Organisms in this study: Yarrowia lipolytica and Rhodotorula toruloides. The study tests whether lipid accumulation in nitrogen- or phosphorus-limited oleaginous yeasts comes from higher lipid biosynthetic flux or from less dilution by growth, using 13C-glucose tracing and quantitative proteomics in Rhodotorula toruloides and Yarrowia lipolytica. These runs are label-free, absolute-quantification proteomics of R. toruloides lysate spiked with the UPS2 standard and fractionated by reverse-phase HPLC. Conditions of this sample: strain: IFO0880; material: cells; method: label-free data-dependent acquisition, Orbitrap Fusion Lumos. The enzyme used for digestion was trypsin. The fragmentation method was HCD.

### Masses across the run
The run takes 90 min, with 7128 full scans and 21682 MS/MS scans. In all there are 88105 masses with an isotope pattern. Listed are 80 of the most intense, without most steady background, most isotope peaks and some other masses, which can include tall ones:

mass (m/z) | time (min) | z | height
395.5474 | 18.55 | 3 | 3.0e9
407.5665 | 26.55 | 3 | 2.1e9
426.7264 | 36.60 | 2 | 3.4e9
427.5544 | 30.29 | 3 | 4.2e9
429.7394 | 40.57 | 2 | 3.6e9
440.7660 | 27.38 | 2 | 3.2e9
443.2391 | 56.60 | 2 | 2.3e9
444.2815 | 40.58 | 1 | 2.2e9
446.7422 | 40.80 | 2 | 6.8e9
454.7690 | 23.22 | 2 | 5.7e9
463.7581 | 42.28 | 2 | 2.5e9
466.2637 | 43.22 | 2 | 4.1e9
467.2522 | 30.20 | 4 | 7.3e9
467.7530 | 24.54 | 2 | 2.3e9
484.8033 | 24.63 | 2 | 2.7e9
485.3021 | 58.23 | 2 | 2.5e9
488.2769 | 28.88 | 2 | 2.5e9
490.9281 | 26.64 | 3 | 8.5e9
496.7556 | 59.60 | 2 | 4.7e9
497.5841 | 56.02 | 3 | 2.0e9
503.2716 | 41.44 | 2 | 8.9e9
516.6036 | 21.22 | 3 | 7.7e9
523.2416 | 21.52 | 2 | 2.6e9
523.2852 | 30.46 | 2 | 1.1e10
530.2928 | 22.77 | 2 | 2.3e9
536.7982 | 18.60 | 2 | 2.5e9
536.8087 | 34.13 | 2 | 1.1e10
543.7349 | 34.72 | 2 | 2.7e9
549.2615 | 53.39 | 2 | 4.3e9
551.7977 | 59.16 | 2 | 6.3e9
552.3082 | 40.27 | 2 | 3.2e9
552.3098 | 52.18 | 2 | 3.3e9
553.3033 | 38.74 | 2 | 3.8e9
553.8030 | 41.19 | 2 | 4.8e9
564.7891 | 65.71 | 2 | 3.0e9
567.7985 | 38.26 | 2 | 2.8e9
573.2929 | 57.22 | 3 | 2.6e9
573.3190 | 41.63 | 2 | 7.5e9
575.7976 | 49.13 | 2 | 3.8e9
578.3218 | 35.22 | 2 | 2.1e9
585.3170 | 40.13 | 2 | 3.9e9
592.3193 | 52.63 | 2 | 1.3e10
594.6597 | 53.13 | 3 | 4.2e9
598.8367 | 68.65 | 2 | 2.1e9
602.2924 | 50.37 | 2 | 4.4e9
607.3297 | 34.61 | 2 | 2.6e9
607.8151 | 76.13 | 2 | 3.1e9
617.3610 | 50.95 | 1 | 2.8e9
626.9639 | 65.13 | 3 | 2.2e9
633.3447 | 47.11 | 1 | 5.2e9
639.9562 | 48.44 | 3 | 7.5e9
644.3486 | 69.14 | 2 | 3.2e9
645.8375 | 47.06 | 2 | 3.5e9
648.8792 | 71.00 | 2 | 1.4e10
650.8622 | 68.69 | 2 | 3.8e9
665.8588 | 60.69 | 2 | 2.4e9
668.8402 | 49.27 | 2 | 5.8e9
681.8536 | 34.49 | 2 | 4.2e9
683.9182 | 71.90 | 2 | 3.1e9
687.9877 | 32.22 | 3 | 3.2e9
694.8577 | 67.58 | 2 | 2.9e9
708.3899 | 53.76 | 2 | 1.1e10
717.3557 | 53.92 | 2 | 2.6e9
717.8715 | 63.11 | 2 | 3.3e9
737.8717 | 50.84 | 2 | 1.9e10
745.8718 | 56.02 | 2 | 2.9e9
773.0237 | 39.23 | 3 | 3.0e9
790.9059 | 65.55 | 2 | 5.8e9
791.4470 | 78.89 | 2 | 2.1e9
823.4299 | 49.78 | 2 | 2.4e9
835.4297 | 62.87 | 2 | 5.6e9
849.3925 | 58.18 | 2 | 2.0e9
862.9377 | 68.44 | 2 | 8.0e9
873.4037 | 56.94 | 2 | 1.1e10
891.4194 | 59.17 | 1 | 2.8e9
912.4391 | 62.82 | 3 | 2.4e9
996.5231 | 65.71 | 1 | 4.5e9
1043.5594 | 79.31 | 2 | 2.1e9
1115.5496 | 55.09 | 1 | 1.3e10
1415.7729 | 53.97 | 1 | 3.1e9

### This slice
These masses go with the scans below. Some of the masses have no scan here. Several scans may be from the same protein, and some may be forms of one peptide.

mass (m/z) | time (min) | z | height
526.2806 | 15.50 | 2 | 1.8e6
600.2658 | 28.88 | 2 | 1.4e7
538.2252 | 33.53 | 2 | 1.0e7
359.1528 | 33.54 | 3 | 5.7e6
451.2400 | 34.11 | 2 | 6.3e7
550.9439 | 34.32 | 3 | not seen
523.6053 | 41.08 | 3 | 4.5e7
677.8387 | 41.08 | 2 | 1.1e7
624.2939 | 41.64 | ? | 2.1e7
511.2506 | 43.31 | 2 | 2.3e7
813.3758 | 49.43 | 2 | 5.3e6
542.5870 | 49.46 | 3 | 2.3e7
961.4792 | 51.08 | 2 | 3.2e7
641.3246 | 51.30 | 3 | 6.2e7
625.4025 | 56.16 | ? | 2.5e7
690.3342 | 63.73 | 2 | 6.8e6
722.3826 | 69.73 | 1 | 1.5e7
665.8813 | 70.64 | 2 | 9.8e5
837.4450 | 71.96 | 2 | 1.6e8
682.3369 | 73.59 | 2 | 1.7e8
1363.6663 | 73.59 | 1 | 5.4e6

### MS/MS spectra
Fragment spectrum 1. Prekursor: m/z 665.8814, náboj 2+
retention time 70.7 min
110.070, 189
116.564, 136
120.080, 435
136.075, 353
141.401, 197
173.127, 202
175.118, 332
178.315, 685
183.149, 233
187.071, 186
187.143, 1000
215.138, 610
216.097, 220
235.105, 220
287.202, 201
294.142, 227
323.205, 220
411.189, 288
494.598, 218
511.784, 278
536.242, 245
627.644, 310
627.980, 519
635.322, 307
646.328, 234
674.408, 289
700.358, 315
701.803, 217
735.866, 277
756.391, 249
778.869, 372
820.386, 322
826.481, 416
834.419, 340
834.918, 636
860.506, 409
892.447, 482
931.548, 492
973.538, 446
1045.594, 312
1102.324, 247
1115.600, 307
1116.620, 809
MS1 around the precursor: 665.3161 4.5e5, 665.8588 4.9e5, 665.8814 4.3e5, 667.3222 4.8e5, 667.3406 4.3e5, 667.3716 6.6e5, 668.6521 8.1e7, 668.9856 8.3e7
Top hit: TLANASVLSDIVK, 0.90
Source protein: BY PROTMAP: gi|342319282|gb|EGU11231.1| Metallopeptidase MepB [Rhodotorula glutinis ATCC 204091] (FGENESH: predicted gene_1.795, A0A0K3C5I1)
Fragment annotation: 187.143 [a2], 1116.620 [y11], 215.138 [b2], 931.548 [y9], 860.506 [y8], 1045.594 [y10], 674.408 [y6]

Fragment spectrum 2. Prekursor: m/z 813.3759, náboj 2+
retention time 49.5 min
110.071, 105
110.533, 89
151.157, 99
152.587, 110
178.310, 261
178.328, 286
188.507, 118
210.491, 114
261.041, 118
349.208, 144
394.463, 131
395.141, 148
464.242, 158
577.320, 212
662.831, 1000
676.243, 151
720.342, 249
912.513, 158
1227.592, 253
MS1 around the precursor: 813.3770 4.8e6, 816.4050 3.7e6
Top hit: ADDPSC[+125.0477]VHVLDTTK, 0.99
Source protein: Cell polarity protein, Tea1 (FGENESH: predicted gene_5.529, A0A0K3CDX1)
Fragment annotation: 662.831 [y11 2+], 1227.592 [y10], 720.342 [y12 2+], 577.320 [y5], 464.242 [y4], 912.513 [y8], 349.208 [y3], 110.071 [imm. H]

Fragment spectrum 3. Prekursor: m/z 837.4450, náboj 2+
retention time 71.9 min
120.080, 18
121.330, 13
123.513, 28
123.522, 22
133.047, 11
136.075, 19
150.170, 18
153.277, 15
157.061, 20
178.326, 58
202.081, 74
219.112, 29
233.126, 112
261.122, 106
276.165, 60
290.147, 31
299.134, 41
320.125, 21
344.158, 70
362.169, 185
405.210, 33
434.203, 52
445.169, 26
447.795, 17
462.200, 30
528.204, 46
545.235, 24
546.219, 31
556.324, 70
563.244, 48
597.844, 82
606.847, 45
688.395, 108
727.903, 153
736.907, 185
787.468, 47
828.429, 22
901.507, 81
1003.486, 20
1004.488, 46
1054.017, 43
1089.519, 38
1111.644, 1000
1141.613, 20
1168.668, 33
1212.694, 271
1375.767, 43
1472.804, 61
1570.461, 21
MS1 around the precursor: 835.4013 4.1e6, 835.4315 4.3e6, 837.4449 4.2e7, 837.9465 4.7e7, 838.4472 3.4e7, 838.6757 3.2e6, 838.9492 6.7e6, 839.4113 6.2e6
Top hit: SNPYTPLNVGLIETR, 0.99
Source protein: Cell polarity protein, Tea1 (FGENESH: predicted gene_5.529, A0A0K3CDX1)
Fragment annotation: 1111.644 [y10], 1212.694 [y11], 362.169 [PYT internal], 736.907 [y13 2+], 727.903 [y13-H2O 2+], 233.126 [PY-CO internal], 688.395 [y6], 261.122 [PY internal], 597.844 [y11-H2O 2+], 901.507 [y8], 202.081 [b2], 556.324 [y10 2+], 344.158 [PYT-H2O internal], 1472.804 [y13], 276.165 [y2], 434.203 [a4], 563.244 [b5], 787.468 [y7], 606.847 [y11 2+], 1375.767 [y12], 299.134 [b3], 405.210 [y3], 546.219 [b5-NH3], 462.200 [b4], 445.169 [b4-NH3], 545.235 [b5-H2O], 828.429 [parent-H2O 2+], 136.075 [imm. Y]

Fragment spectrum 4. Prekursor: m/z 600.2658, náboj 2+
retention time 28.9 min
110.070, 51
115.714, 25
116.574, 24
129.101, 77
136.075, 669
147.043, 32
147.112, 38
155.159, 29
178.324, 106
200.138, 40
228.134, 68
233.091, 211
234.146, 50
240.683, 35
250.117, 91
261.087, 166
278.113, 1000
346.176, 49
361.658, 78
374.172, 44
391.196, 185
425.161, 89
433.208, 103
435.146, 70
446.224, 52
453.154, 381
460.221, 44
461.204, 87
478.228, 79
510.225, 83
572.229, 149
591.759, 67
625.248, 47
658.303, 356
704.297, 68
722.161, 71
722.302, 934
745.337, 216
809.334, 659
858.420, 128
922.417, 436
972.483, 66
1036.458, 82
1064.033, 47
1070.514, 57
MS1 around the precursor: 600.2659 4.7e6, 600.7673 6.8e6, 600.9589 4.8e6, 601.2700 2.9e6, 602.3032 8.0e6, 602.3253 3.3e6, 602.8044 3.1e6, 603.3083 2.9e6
Top hit: YNLSPDEM[+15.9949]SK, 0.99
Source protein: BY PROTMAP: gi|342319282|gb|EGU11231.1| Metallopeptidase MepB [Rhodotorula glutinis ATCC 204091] (FGENESH: predicted gene_1.795, A0A0K3C5I1)
Fragment annotation: 278.113 [b2], 722.302 [y6], 136.075 [imm. Y], 809.334 [y7], 922.417 [y8], 658.303 [y6-CH4SO], 745.337 [y7-CH4SO], 391.196 [b3], 261.087 [b2-NH3], 858.420 [y8-CH4SO], 250.117 [a2], 461.204 [b4-NH3], 510.225 [y4], 1036.458 [y9], 478.228 [b4], 361.658 [y6 2+], 129.101 [y1-H2O], 228.134 [NL internal], 704.297 [y6-H2O], 446.224 [y4-CH4SO], 234.146 [y2], 625.248 [y5], 460.221 [b4-H2O], 374.172 [b3-NH3], 200.138 [NL-CO internal], 147.112 [y1]

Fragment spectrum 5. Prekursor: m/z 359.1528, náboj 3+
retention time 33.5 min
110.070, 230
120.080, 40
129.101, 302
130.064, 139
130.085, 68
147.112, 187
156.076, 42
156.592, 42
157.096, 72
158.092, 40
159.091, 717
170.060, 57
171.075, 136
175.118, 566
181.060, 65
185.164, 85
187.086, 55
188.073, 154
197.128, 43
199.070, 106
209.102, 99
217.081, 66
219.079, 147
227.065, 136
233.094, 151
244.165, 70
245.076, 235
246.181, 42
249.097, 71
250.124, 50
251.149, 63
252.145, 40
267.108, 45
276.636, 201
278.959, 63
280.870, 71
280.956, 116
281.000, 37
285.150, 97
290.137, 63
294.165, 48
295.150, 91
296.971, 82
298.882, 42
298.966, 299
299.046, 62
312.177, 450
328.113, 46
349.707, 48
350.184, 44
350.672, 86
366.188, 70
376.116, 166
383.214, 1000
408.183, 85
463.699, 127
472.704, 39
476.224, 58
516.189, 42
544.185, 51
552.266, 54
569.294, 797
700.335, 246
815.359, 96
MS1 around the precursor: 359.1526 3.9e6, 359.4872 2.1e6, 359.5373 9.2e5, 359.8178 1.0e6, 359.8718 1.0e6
Top hit: MEDMWAHR, 0.99
Source protein: Ubiquitin-activating enzyme E1-like (FGENESH: predicted gene_10.172, A0A0K3CII7)
Fragment annotation: 383.214 [y3], 569.294 [y4], 159.091 [imm. W], 175.118 [y1], 312.177 [y2], 700.335 [y5], 245.076 [ED internal], 110.070 [imm. H], 276.636 [y4-NH3 2+], 376.116 [b3], 233.094 [a2], 227.065 [ED-H2O internal], 463.699 [y7-H2O 2+], 209.102 [AH internal], 285.150 [y4 2+], 815.359 [y6], 295.150 [y2-NH3], 350.672 [y5 2+], 408.183 [y6 2+], 366.188 [y3-NH3], 217.081 [ED-CO internal], 552.266 [y4-NH3], 294.165 [y2-H2O], 156.592 [y2 2+], 158.092 [y1-NH3], 472.704 [y7 2+]

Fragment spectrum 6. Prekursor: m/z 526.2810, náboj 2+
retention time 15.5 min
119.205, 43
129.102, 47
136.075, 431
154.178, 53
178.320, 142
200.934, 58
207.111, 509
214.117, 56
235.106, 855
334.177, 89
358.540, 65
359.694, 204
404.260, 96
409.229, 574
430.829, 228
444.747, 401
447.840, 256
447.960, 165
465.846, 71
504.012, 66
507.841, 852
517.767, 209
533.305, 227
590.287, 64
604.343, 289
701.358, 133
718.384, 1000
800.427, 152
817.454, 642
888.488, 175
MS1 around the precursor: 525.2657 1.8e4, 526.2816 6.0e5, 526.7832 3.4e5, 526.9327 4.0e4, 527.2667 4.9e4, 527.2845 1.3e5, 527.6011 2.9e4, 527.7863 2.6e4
Top hit: YAVNAETRK, 0.99
Source protein: BY PROTMAP: gi|342319282|gb|EGU11231.1| Metallopeptidase MepB [Rhodotorula glutinis ATCC 204091] (FGENESH: predicted gene_1.795, A0A0K3C5I1)
Fragment annotation: 718.384 [y6], 235.106 [b2], 817.454 [y7], 409.229 [y7 2+], 207.111 [a2], 136.075 [imm. Y], 444.747 [y8 2+], 604.343 [y5], 533.305 [y4], 517.767 [parent-NH3 2+], 359.694 [y6 2+], 888.488 [y8], 800.427 [y7-NH3], 701.358 [y6-NH3], 404.260 [y3], 334.177 [b3], 214.117 [VN internal], 129.102 [y1-H2O]

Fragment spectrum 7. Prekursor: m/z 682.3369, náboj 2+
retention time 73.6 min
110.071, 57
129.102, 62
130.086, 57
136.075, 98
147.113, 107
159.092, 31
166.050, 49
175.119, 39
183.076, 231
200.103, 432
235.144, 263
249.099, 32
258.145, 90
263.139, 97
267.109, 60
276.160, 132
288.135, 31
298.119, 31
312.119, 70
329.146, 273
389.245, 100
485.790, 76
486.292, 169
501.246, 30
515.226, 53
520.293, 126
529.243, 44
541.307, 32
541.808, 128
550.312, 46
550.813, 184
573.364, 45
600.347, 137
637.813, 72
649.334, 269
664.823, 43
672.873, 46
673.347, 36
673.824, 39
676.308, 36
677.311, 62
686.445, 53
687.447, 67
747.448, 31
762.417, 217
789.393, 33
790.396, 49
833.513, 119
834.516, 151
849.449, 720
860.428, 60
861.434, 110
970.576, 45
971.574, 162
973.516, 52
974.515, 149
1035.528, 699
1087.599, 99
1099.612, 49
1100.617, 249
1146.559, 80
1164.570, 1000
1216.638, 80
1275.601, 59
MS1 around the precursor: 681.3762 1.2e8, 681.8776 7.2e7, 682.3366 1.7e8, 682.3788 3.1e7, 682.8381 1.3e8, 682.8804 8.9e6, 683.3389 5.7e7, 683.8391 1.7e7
Top hit: AQEWSLEMLTR, 0.99
Source protein: BY PROTMAP: gi|342319282|gb|EGU11231.1| Metallopeptidase MepB [Rhodotorula glutinis ATCC 204091] (FGENESH: predicted gene_1.795, A0A0K3C5I1)
Fragment annotation: 1164.570 [y9], 849.449 [y7], 1035.528 [y8], 200.103 [b2], 329.146 [b3], 649.334 [y5], 183.076 [b2-NH3], 762.417 [y6], 520.293 [y4], 1146.559 [y9-H2O], 637.813 [y10-H2O 2+], 312.119 [b3-NH3], 1275.601 [y10-NH3], 515.226 [b4], 673.824 [parent-NH3 2+], 175.119 [y1], 159.092 [imm. W]
Apparently also in the isolation window: YVEHFLALLEK, 2+, precursor 681.38. Ions: 147.113 [y1], 263.139 [b2], 529.243 [b4], 573.364 [y5], 676.308 [b5], 686.445 [y6], 789.393 [b6], 833.513 [y7], 860.428 [b7], 970.576 [y8], 973.516 [b8], 1099.612 [y9]

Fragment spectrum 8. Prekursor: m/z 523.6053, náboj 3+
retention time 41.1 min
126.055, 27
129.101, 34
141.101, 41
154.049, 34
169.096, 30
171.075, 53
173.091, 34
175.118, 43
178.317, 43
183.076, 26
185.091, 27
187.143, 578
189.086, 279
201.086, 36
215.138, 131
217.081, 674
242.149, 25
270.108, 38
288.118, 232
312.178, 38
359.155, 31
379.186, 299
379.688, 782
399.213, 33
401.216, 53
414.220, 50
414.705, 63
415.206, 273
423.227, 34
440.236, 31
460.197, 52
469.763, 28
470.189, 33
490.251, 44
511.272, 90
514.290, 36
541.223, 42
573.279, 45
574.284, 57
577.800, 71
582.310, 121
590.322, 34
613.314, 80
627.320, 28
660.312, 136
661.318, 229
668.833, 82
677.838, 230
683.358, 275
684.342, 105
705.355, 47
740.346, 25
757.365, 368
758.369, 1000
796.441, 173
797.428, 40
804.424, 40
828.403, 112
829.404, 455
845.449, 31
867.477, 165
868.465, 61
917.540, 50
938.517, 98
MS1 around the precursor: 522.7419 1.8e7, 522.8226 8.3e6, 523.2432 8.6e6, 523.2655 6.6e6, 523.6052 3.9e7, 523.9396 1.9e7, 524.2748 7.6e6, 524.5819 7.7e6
Top hit: TLEASEAALTAAQHR, 0.99
Source protein: Cell polarity protein, Tea1 (FGENESH: predicted gene_5.529, A0A0K3CDX1)
Fragment annotation: 187.143 [a2], 683.358 [y6], 288.118 [EAS internal], 677.838 [y13 2+], 796.441 [y7], 867.477 [y8], 215.138 [b2], 582.310 [y5], 938.517 [y9], 511.272 [y4], 668.833 [y13-H2O 2+], 613.314 [y12 2+], 577.800 [y11 2+], 175.118 [y1], 270.108 [EAS-H2O internal], 312.178 [y2], 440.236 [y3], 359.155 [ASEA internal], 469.763 [y9 2+]

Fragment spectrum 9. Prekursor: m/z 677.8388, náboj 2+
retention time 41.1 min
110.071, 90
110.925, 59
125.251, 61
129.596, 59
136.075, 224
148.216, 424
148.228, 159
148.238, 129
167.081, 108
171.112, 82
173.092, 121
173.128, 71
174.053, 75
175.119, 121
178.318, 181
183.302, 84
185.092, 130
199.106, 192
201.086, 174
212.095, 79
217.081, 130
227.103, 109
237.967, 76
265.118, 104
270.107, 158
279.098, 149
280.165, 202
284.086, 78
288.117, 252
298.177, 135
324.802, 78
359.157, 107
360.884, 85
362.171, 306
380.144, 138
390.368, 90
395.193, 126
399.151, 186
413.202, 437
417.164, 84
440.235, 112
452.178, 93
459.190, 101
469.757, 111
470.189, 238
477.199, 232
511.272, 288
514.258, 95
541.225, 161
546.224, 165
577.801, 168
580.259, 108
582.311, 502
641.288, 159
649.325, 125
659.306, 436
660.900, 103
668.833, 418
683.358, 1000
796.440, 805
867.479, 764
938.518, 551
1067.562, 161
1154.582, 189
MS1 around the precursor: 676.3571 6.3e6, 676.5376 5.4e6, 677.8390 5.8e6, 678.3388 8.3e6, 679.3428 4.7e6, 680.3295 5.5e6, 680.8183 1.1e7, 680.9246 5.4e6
Relative to scan 8, this peptide measures about 214.13 Da lighter. The two peak together, so the shorter may have broken off the longer in the ion source. Shared peaks include scan 8's y4, y5, y6, y7, y8, y9, y9 2+ and y11 2+.
Top hit: EASEAALTAAQHR, 0.99
Source protein: Cell polarity protein, Tea1 (FGENESH: predicted gene_5.529, A0A0K3CDX1)
Fragment annotation: 683.358 [y6], 796.440 [y7], 867.479 [y8], 938.518 [y9], 582.311 [y5], 668.833 [parent-H2O 2+], 511.272 [y4], 288.117 [b3], 470.189 [b5-H2O], 1154.582 [y11], 399.151 [b4-H2O], 201.086 [b2], 577.801 [y11 2+], 1067.562 [y10], 541.225 [b6-H2O], 270.107 [b3-H2O], 217.081 [SE internal], 173.092 [a2], 175.119 [y1], 440.235 [y3], 469.757 [y9 2+], 359.157 [ASEA internal], 110.071 [imm. H], 417.164 [b4]

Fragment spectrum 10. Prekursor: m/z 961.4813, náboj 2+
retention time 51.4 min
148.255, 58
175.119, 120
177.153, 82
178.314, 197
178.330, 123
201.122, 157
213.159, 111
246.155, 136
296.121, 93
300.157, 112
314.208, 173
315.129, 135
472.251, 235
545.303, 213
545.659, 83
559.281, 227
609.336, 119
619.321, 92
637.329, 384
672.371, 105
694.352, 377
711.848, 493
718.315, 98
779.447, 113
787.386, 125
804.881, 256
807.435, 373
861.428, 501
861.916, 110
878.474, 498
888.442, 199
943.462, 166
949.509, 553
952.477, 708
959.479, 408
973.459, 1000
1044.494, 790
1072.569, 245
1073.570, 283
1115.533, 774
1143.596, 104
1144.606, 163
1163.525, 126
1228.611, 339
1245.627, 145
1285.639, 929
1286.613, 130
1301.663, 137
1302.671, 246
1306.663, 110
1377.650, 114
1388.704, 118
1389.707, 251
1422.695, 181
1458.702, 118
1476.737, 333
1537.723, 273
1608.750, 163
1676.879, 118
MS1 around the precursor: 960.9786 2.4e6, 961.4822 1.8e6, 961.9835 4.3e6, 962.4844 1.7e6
Top hit: SILADHGLAAPSEDEVAAR, 0.99
Source protein: Cell polarity protein, Tea1 (FGENESH: predicted gene_5.529, A0A0K3CDX1)
Fragment annotation: 973.459 [y9], 1285.639 [y13], 1044.494 [y10], 1115.533 [y11], 952.477 [parent-H2O 2+], 949.509 [b10], 861.428 [y17 2+], 878.474 [b9], 711.848 [y14 2+], 637.329 [b6], 694.352 [b7], 807.435 [b8], 1228.611 [y12], 1537.723 [y15], 804.881 [y16 2+], 545.303 [y5], 1422.695 [y14], 314.208 [b3], 1608.750 [y16], 201.122 [b2], 246.155 [y2], 175.119 [y1], 609.336 [a6], 1377.650 [b14], 300.157 [LAD internal], 619.321 [b6-H2O]
Apparently also in the isolation window: LSSSASSGTAIATDLSPEAR, 2+, precursor 960.98. Ions: 472.251 [y4], 559.281 [y5], 672.371 [y6], 888.442 [y8], 959.479 [y9], 1072.569 [y10], 1143.596 [y11], 1301.663 [y13], 1388.704 [y14]

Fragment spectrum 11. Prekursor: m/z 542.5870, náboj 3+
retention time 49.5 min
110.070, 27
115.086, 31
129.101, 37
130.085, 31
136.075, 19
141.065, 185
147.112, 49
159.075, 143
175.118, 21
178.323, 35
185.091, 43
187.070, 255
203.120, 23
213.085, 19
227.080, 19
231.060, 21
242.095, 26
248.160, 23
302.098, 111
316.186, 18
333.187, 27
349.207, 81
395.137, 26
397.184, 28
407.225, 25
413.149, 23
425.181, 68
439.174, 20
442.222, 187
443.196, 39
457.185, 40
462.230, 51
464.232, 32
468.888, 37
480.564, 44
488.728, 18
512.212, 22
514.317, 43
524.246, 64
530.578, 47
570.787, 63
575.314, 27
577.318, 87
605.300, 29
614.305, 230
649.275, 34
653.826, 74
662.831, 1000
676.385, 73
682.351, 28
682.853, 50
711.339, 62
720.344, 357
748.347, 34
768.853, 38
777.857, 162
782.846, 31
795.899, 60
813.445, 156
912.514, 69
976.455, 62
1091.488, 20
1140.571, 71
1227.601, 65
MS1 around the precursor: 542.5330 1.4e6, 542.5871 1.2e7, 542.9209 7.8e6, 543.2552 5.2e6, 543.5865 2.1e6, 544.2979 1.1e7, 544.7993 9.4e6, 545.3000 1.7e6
The same neutral mass as scan 2, at another charge and at about the same time. Recurring here: scan 2's y3, y4, y5, y8, y10, y11 2+ and y12 2+.
Top hit: ADDPSC[+125.0477]VHVLDTTK, 0.99
Source protein: Cell polarity protein, Tea1 (FGENESH: predicted gene_5.529, A0A0K3CDX1)
Fragment annotation: 662.831 [y11 2+], 720.344 [y12 2+], 187.070 [b2], 614.305 [y10 2+], 442.222 [y11 3+], 777.857 [y13 2+], 813.445 [y7], 159.075 [a2], 302.098 [b3], 577.318 [y5], 349.207 [y3], 653.826 [y11-H2O 2+], 676.385 [y6], 1140.571 [y9], 912.514 [y8], 1227.601 [y10], 570.787 [y9 2+], 711.339 [y12-H2O 2+], 147.112 [y1], 480.564 [y12 3+], 185.091 [PS internal], 768.853 [y13-H2O 2+], 129.101 [y1-H2O], 649.275 [PSC[+125.0477]VH internal], 748.347 [PSC[+125.0477]VHV internal], 464.232 [y4], 130.085 [y1-NH3], 605.300 [y10-H2O 2+], 110.070 [imm. H], 395.137 [PSC[+125.0477]-H2O internal], 407.225 [y7 2+], 248.160 [y2], 413.149 [PSC[+125.0477] internal], 512.212 [PSC[+125.0477]V internal], 231.060 [DD internal], 213.085 [DP internal]

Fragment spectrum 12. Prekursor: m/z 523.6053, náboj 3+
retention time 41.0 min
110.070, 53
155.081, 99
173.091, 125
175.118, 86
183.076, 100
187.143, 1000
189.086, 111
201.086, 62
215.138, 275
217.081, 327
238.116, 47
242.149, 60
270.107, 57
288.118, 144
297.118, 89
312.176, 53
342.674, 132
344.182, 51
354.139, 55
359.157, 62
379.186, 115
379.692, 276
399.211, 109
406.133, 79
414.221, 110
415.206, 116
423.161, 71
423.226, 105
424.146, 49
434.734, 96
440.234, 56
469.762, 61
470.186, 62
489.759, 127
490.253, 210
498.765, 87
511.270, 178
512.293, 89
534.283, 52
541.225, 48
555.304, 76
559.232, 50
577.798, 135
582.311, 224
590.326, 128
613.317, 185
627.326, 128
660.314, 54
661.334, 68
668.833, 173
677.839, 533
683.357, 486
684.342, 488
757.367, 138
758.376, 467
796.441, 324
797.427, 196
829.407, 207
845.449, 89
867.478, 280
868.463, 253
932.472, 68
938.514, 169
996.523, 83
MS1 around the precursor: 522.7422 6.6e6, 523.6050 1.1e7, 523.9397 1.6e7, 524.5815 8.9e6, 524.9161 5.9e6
Same precursor as scan 8 and at about the same time. Recurring here: scan 8's y6, y7, y8, y9, y9 2+, y11 2+, y12 2+ and y13 2+.
Top hit: TLEASEAALTAAQHR, 0.99
Source protein: Cell polarity protein, Tea1 (FGENESH: predicted gene_5.529, A0A0K3CDX1)
Fragment annotation: 187.143 [a2], 677.839 [y13 2+], 683.357 [y6], 217.081 [SE internal], 796.441 [y7], 867.478 [y8], 215.138 [b2], 582.311 [y5], 613.317 [y12 2+], 511.270 [y4], 668.833 [y13-H2O 2+], 938.514 [y9], 288.118 [EAS internal], 577.798 [y11 2+], 173.091 [TA internal], 189.086 [SE-CO internal], 183.076 [EA-H2O internal], 155.081 [TA-H2O internal], 175.118 [y1], 359.157 [ASEA internal], 201.086 [EA internal], 469.762 [y9 2+], 270.107 [EAS-H2O internal], 440.234 [y3], 110.070 [imm. H], 312.176 [y2], 534.283 [y10 2+], 344.182 [b3]

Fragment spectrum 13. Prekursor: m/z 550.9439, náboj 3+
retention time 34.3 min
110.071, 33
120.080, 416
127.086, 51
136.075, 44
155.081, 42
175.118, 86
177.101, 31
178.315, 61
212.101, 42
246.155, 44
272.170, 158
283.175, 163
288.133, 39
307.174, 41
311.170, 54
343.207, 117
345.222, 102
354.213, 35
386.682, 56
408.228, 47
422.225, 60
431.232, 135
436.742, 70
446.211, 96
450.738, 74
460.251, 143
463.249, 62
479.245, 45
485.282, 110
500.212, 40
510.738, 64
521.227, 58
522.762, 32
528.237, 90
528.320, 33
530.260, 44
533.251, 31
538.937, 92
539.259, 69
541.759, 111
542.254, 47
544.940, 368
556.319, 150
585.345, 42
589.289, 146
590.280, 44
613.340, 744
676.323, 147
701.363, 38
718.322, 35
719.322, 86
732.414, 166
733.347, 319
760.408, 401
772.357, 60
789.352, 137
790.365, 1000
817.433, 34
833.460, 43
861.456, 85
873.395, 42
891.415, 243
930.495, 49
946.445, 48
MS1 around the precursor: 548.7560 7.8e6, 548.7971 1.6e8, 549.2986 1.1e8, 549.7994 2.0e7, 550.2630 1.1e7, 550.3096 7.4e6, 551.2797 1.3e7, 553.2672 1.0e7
Top hit: RIGSAAGFTGGSEDVAR, 0.99
Source protein: Cell polarity protein, Tea1 (FGENESH: predicted gene_5.529, A0A0K3CDX1)
Fragment annotation: 790.365 [y8], 613.340 [b7], 120.080 [imm. F], 760.408 [b8], 544.940 [parent-H2O 3+], 733.347 [y7], 891.415 [y9], 732.414 [a8], 556.319 [b6], 676.323 [y6], 589.289 [y5], 460.251 [y4], 431.232 [b9 2+], 485.282 [b5], 345.222 [y3], 446.211 [y9 2+], 175.118 [y1], 861.456 [b9], 450.738 [b10-H2O 2+], 510.738 [y10-H2O 2+], 772.357 [y8-H2O], 422.225 [b9-H2O 2+], 386.682 [y8-H2O 2+], 127.086 [b2-NH3 2+], 479.245 [b11-H2O 2+], 246.155 [y2], 833.460 [a9], 585.345 [a7], 307.174 [b7 2+], 522.762 [b12-H2O 2+]

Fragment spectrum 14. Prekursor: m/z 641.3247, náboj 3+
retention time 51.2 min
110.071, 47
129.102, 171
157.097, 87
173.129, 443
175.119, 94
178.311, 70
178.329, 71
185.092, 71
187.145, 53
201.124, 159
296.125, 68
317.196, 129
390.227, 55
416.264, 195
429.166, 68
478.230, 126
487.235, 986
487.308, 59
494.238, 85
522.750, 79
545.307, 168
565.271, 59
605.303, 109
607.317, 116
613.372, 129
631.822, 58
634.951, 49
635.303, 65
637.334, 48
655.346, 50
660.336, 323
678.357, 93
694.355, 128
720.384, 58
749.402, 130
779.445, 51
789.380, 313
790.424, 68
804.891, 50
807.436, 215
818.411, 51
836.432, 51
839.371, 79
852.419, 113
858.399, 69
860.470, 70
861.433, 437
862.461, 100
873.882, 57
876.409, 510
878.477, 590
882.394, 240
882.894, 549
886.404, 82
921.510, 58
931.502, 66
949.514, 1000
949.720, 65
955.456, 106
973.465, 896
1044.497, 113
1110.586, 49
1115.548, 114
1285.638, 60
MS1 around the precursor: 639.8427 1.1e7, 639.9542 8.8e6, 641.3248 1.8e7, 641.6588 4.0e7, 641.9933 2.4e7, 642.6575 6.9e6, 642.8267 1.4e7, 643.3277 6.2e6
The same neutral mass as scan 10, at another charge and at about the same time. Shared peaks include that scan's y1, y5, y9, y10, y11, y13, y16 2+ and y17 2+.
Top hit: SILADHGLAAPSEDEVAAR, 0.99
Source protein: Cell polarity protein, Tea1 (FGENESH: predicted gene_5.529, A0A0K3CDX1)
Fragment annotation: 949.514 [b10], 487.235 [y9 2+], 973.465 [y9], 878.477 [b9], 876.409 [y8], 173.129 [a2], 861.433 [y17 2+], 660.336 [y6], 789.380 [y7], 807.436 [b8], 416.264 [y4], 545.307 [y5], 201.124 [b2], 317.196 [y3], 694.355 [b7], 478.230 [y9-H2O 2+], 1115.548 [y11], 852.419 [y17-H2O 2+], 1044.497 [y10], 955.456 [y9-H2O], 175.119 [y1], 157.097 [PS-CO internal], 522.750 [y10 2+], 185.092 [PS internal], 860.470 [b9-H2O], 858.399 [y8-H2O], 429.166 [PSED internal], 931.502 [b10-H2O], 1285.638 [y13], 631.822 [b13 2+], 779.445 [a8], 804.891 [y16 2+], 637.334 [b6], 110.071 [imm. H]

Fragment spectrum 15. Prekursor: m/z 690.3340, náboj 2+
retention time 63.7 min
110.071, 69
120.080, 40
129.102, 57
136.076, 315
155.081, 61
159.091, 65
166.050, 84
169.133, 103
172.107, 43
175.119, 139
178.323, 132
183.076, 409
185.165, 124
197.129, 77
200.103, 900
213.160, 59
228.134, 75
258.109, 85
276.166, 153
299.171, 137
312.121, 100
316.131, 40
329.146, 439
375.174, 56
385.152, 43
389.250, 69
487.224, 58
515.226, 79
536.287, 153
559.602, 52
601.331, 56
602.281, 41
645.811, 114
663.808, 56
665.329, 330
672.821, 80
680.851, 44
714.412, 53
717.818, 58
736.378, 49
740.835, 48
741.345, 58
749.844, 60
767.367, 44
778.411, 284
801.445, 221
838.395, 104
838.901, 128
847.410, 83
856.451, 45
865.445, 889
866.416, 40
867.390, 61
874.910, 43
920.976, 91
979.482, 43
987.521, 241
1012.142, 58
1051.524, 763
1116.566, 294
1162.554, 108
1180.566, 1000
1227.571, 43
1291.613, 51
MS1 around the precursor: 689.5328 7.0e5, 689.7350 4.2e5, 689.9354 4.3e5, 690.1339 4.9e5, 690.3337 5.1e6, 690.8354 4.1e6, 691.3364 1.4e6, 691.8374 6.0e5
Compared with scan 7, the neutral mass is about 15.99 Da heavier. Shared peaks include that scan's b2, b3, b4 and y1. Shifted by that mass: that scan's y4 to 536.287, y5 to 665.329, y6 to 778.411, y7 to 865.445, y8 to 1051.524.
Top hit: AQEWSLEM[+15.9949]LTR, 0.99
Source protein: BY PROTMAP: gi|342319282|gb|EGU11231.1| Metallopeptidase MepB [Rhodotorula glutinis ATCC 204091] (FGENESH: predicted gene_1.795, A0A0K3C5I1)
Fragment annotation: 1180.566 [y9], 200.103 [b2], 865.445 [y7], 1051.524 [y8], 329.146 [b3], 183.076 [b2-NH3], 665.329 [y5], 1116.566 [y9-CH4SO], 778.411 [y6], 987.521 [y8-CH4SO], 801.445 [y7-CH4SO], 276.166 [y2], 536.287 [y4], 175.119 [y1], 645.811 [y10-H2O 2+], 1162.554 [y9-H2O], 312.121 [b3-NH3], 258.109 [QE internal], 515.226 [b4], 389.250 [y3], 159.091 [imm. W], 601.331 [y5-CH4SO], 714.412 [y6-CH4SO], 172.107 [a2], 316.131 [EW internal]

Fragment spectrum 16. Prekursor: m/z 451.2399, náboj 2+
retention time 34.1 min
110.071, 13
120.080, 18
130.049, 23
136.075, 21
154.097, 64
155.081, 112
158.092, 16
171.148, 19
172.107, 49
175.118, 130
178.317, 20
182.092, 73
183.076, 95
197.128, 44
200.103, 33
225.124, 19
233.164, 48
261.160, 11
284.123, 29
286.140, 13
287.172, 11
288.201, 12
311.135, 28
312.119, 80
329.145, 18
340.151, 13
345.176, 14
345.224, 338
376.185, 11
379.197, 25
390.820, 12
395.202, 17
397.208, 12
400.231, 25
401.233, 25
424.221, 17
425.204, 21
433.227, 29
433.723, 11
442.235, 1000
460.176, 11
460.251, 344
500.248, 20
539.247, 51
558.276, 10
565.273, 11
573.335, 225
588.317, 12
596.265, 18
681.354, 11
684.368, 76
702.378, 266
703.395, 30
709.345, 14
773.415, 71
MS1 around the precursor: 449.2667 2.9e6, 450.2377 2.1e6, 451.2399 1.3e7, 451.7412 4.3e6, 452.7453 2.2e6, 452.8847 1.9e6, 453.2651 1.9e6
Top hit: QAELDGLR, 0.99
Source protein: Cell polarity protein, Tea1 (FGENESH: predicted gene_5.529, A0A0K3CDX1)
Fragment annotation: 460.251 [y4], 345.224 [y3], 702.378 [y6], 573.335 [y5], 175.118 [y1], 183.076 [b2-NH3], 312.119 [b3-NH3], 684.368 [y6-H2O], 182.092 [b2-H2O], 773.415 [y7], 539.247 [b5-H2O], 172.107 [a2], 200.103 [b2], 311.135 [b3-H2O], 425.204 [b4-NH3], 329.145 [b3], 596.265 [b6-H2O], 424.221 [b4-H2O], 158.092 [y1-NH3], 709.345 [b7-H2O], 286.140 [LDG internal], 288.201 [y2], 287.172 [y5 2+]

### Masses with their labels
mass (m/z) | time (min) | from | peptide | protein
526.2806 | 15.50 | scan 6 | YAVNAETRK | BY PROTMAP: gi|342319282|gb|EGU11231.1| Metallopeptidase MepB [Rhodotorula glutinis ATCC 204091] (A0A0K3C5I1)
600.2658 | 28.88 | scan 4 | YNLSPDEM[+15.9949]SK | BY PROTMAP: gi|342319282|gb|EGU11231.1| Metallopeptidase MepB [Rhodotorula glutinis ATCC 204091] (A0A0K3C5I1)
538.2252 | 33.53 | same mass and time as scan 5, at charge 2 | MEDMWAHR | Ubiquitin-activating enzyme E1-like (A0A0K3CII7)
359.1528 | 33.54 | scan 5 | MEDMWAHR | Ubiquitin-activating enzyme E1-like (A0A0K3CII7)
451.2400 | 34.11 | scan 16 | QAELDGLR | Cell polarity protein, Tea1 (A0A0K3CDX1)
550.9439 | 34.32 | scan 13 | RIGSAAGFTGGSEDVAR | Cell polarity protein, Tea1 (A0A0K3CDX1)
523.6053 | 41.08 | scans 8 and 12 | TLEASEAALTAAQHR | Cell polarity protein, Tea1 (A0A0K3CDX1)
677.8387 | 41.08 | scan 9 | EASEAALTAAQHR | Cell polarity protein, Tea1 (A0A0K3CDX1)
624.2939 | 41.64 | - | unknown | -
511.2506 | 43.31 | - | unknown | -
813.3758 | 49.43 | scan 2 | ADDPSC[+125.0477]VHVLDTTK | Cell polarity protein, Tea1 (A0A0K3CDX1)
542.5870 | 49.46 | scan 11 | ADDPSC[+125.0477]VHVLDTTK | Cell polarity protein, Tea1 (A0A0K3CDX1)
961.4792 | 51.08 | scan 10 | SILADHGLAAPSEDEVAAR | Cell polarity protein, Tea1 (A0A0K3CDX1)
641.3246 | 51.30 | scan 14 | SILADHGLAAPSEDEVAAR | Cell polarity protein, Tea1 (A0A0K3CDX1)
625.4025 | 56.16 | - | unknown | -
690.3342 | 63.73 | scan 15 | AQEWSLEM[+15.9949]LTR | BY PROTMAP: gi|342319282|gb|EGU11231.1| Metallopeptidase MepB [Rhodotorula glutinis ATCC 204091] (A0A0K3C5I1)
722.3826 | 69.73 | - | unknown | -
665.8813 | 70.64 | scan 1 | TLANASVLSDIVK | BY PROTMAP: gi|342319282|gb|EGU11231.1| Metallopeptidase MepB [Rhodotorula glutinis ATCC 204091] (A0A0K3C5I1)
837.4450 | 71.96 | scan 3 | SNPYTPLNVGLIETR | Cell polarity protein, Tea1 (A0A0K3CDX1)
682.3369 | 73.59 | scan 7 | AQEWSLEMLTR | BY PROTMAP: gi|342319282|gb|EGU11231.1| Metallopeptidase MepB [Rhodotorula glutinis ATCC 204091] (A0A0K3C5I1)
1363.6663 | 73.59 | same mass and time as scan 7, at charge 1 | AQEWSLEMLTR | BY PROTMAP: gi|342319282|gb|EGU11231.1| Metallopeptidase MepB [Rhodotorula glutinis ATCC 204091] (A0A0K3C5I1)

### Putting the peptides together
- Scans 1, 4, 6, 7 and 15: 4 peptides of BY PROTMAP: gi|342319282|gb|EGU11231.1| Metallopeptidase MepB [Rhodotorula glutinis ATCC 204091] (FGENESH: predicted gene_1.795, A0A0K3C5I1). These scans cover residues 161-171, 291-299, 309-321 and 638-647 of its 1268 residues.
- Scans 2, 3, 8, 9, 10, 11, 12, 13, 14 and 16: 7 peptides of Cell polarity protein, Tea1 (FGENESH: predicted gene_5.529, A0A0K3CDX1). These scans cover residues 209-223, 468-481, 974-988, 1184-1202, 1327-1334 and 1426-1442 of its 1533 residues.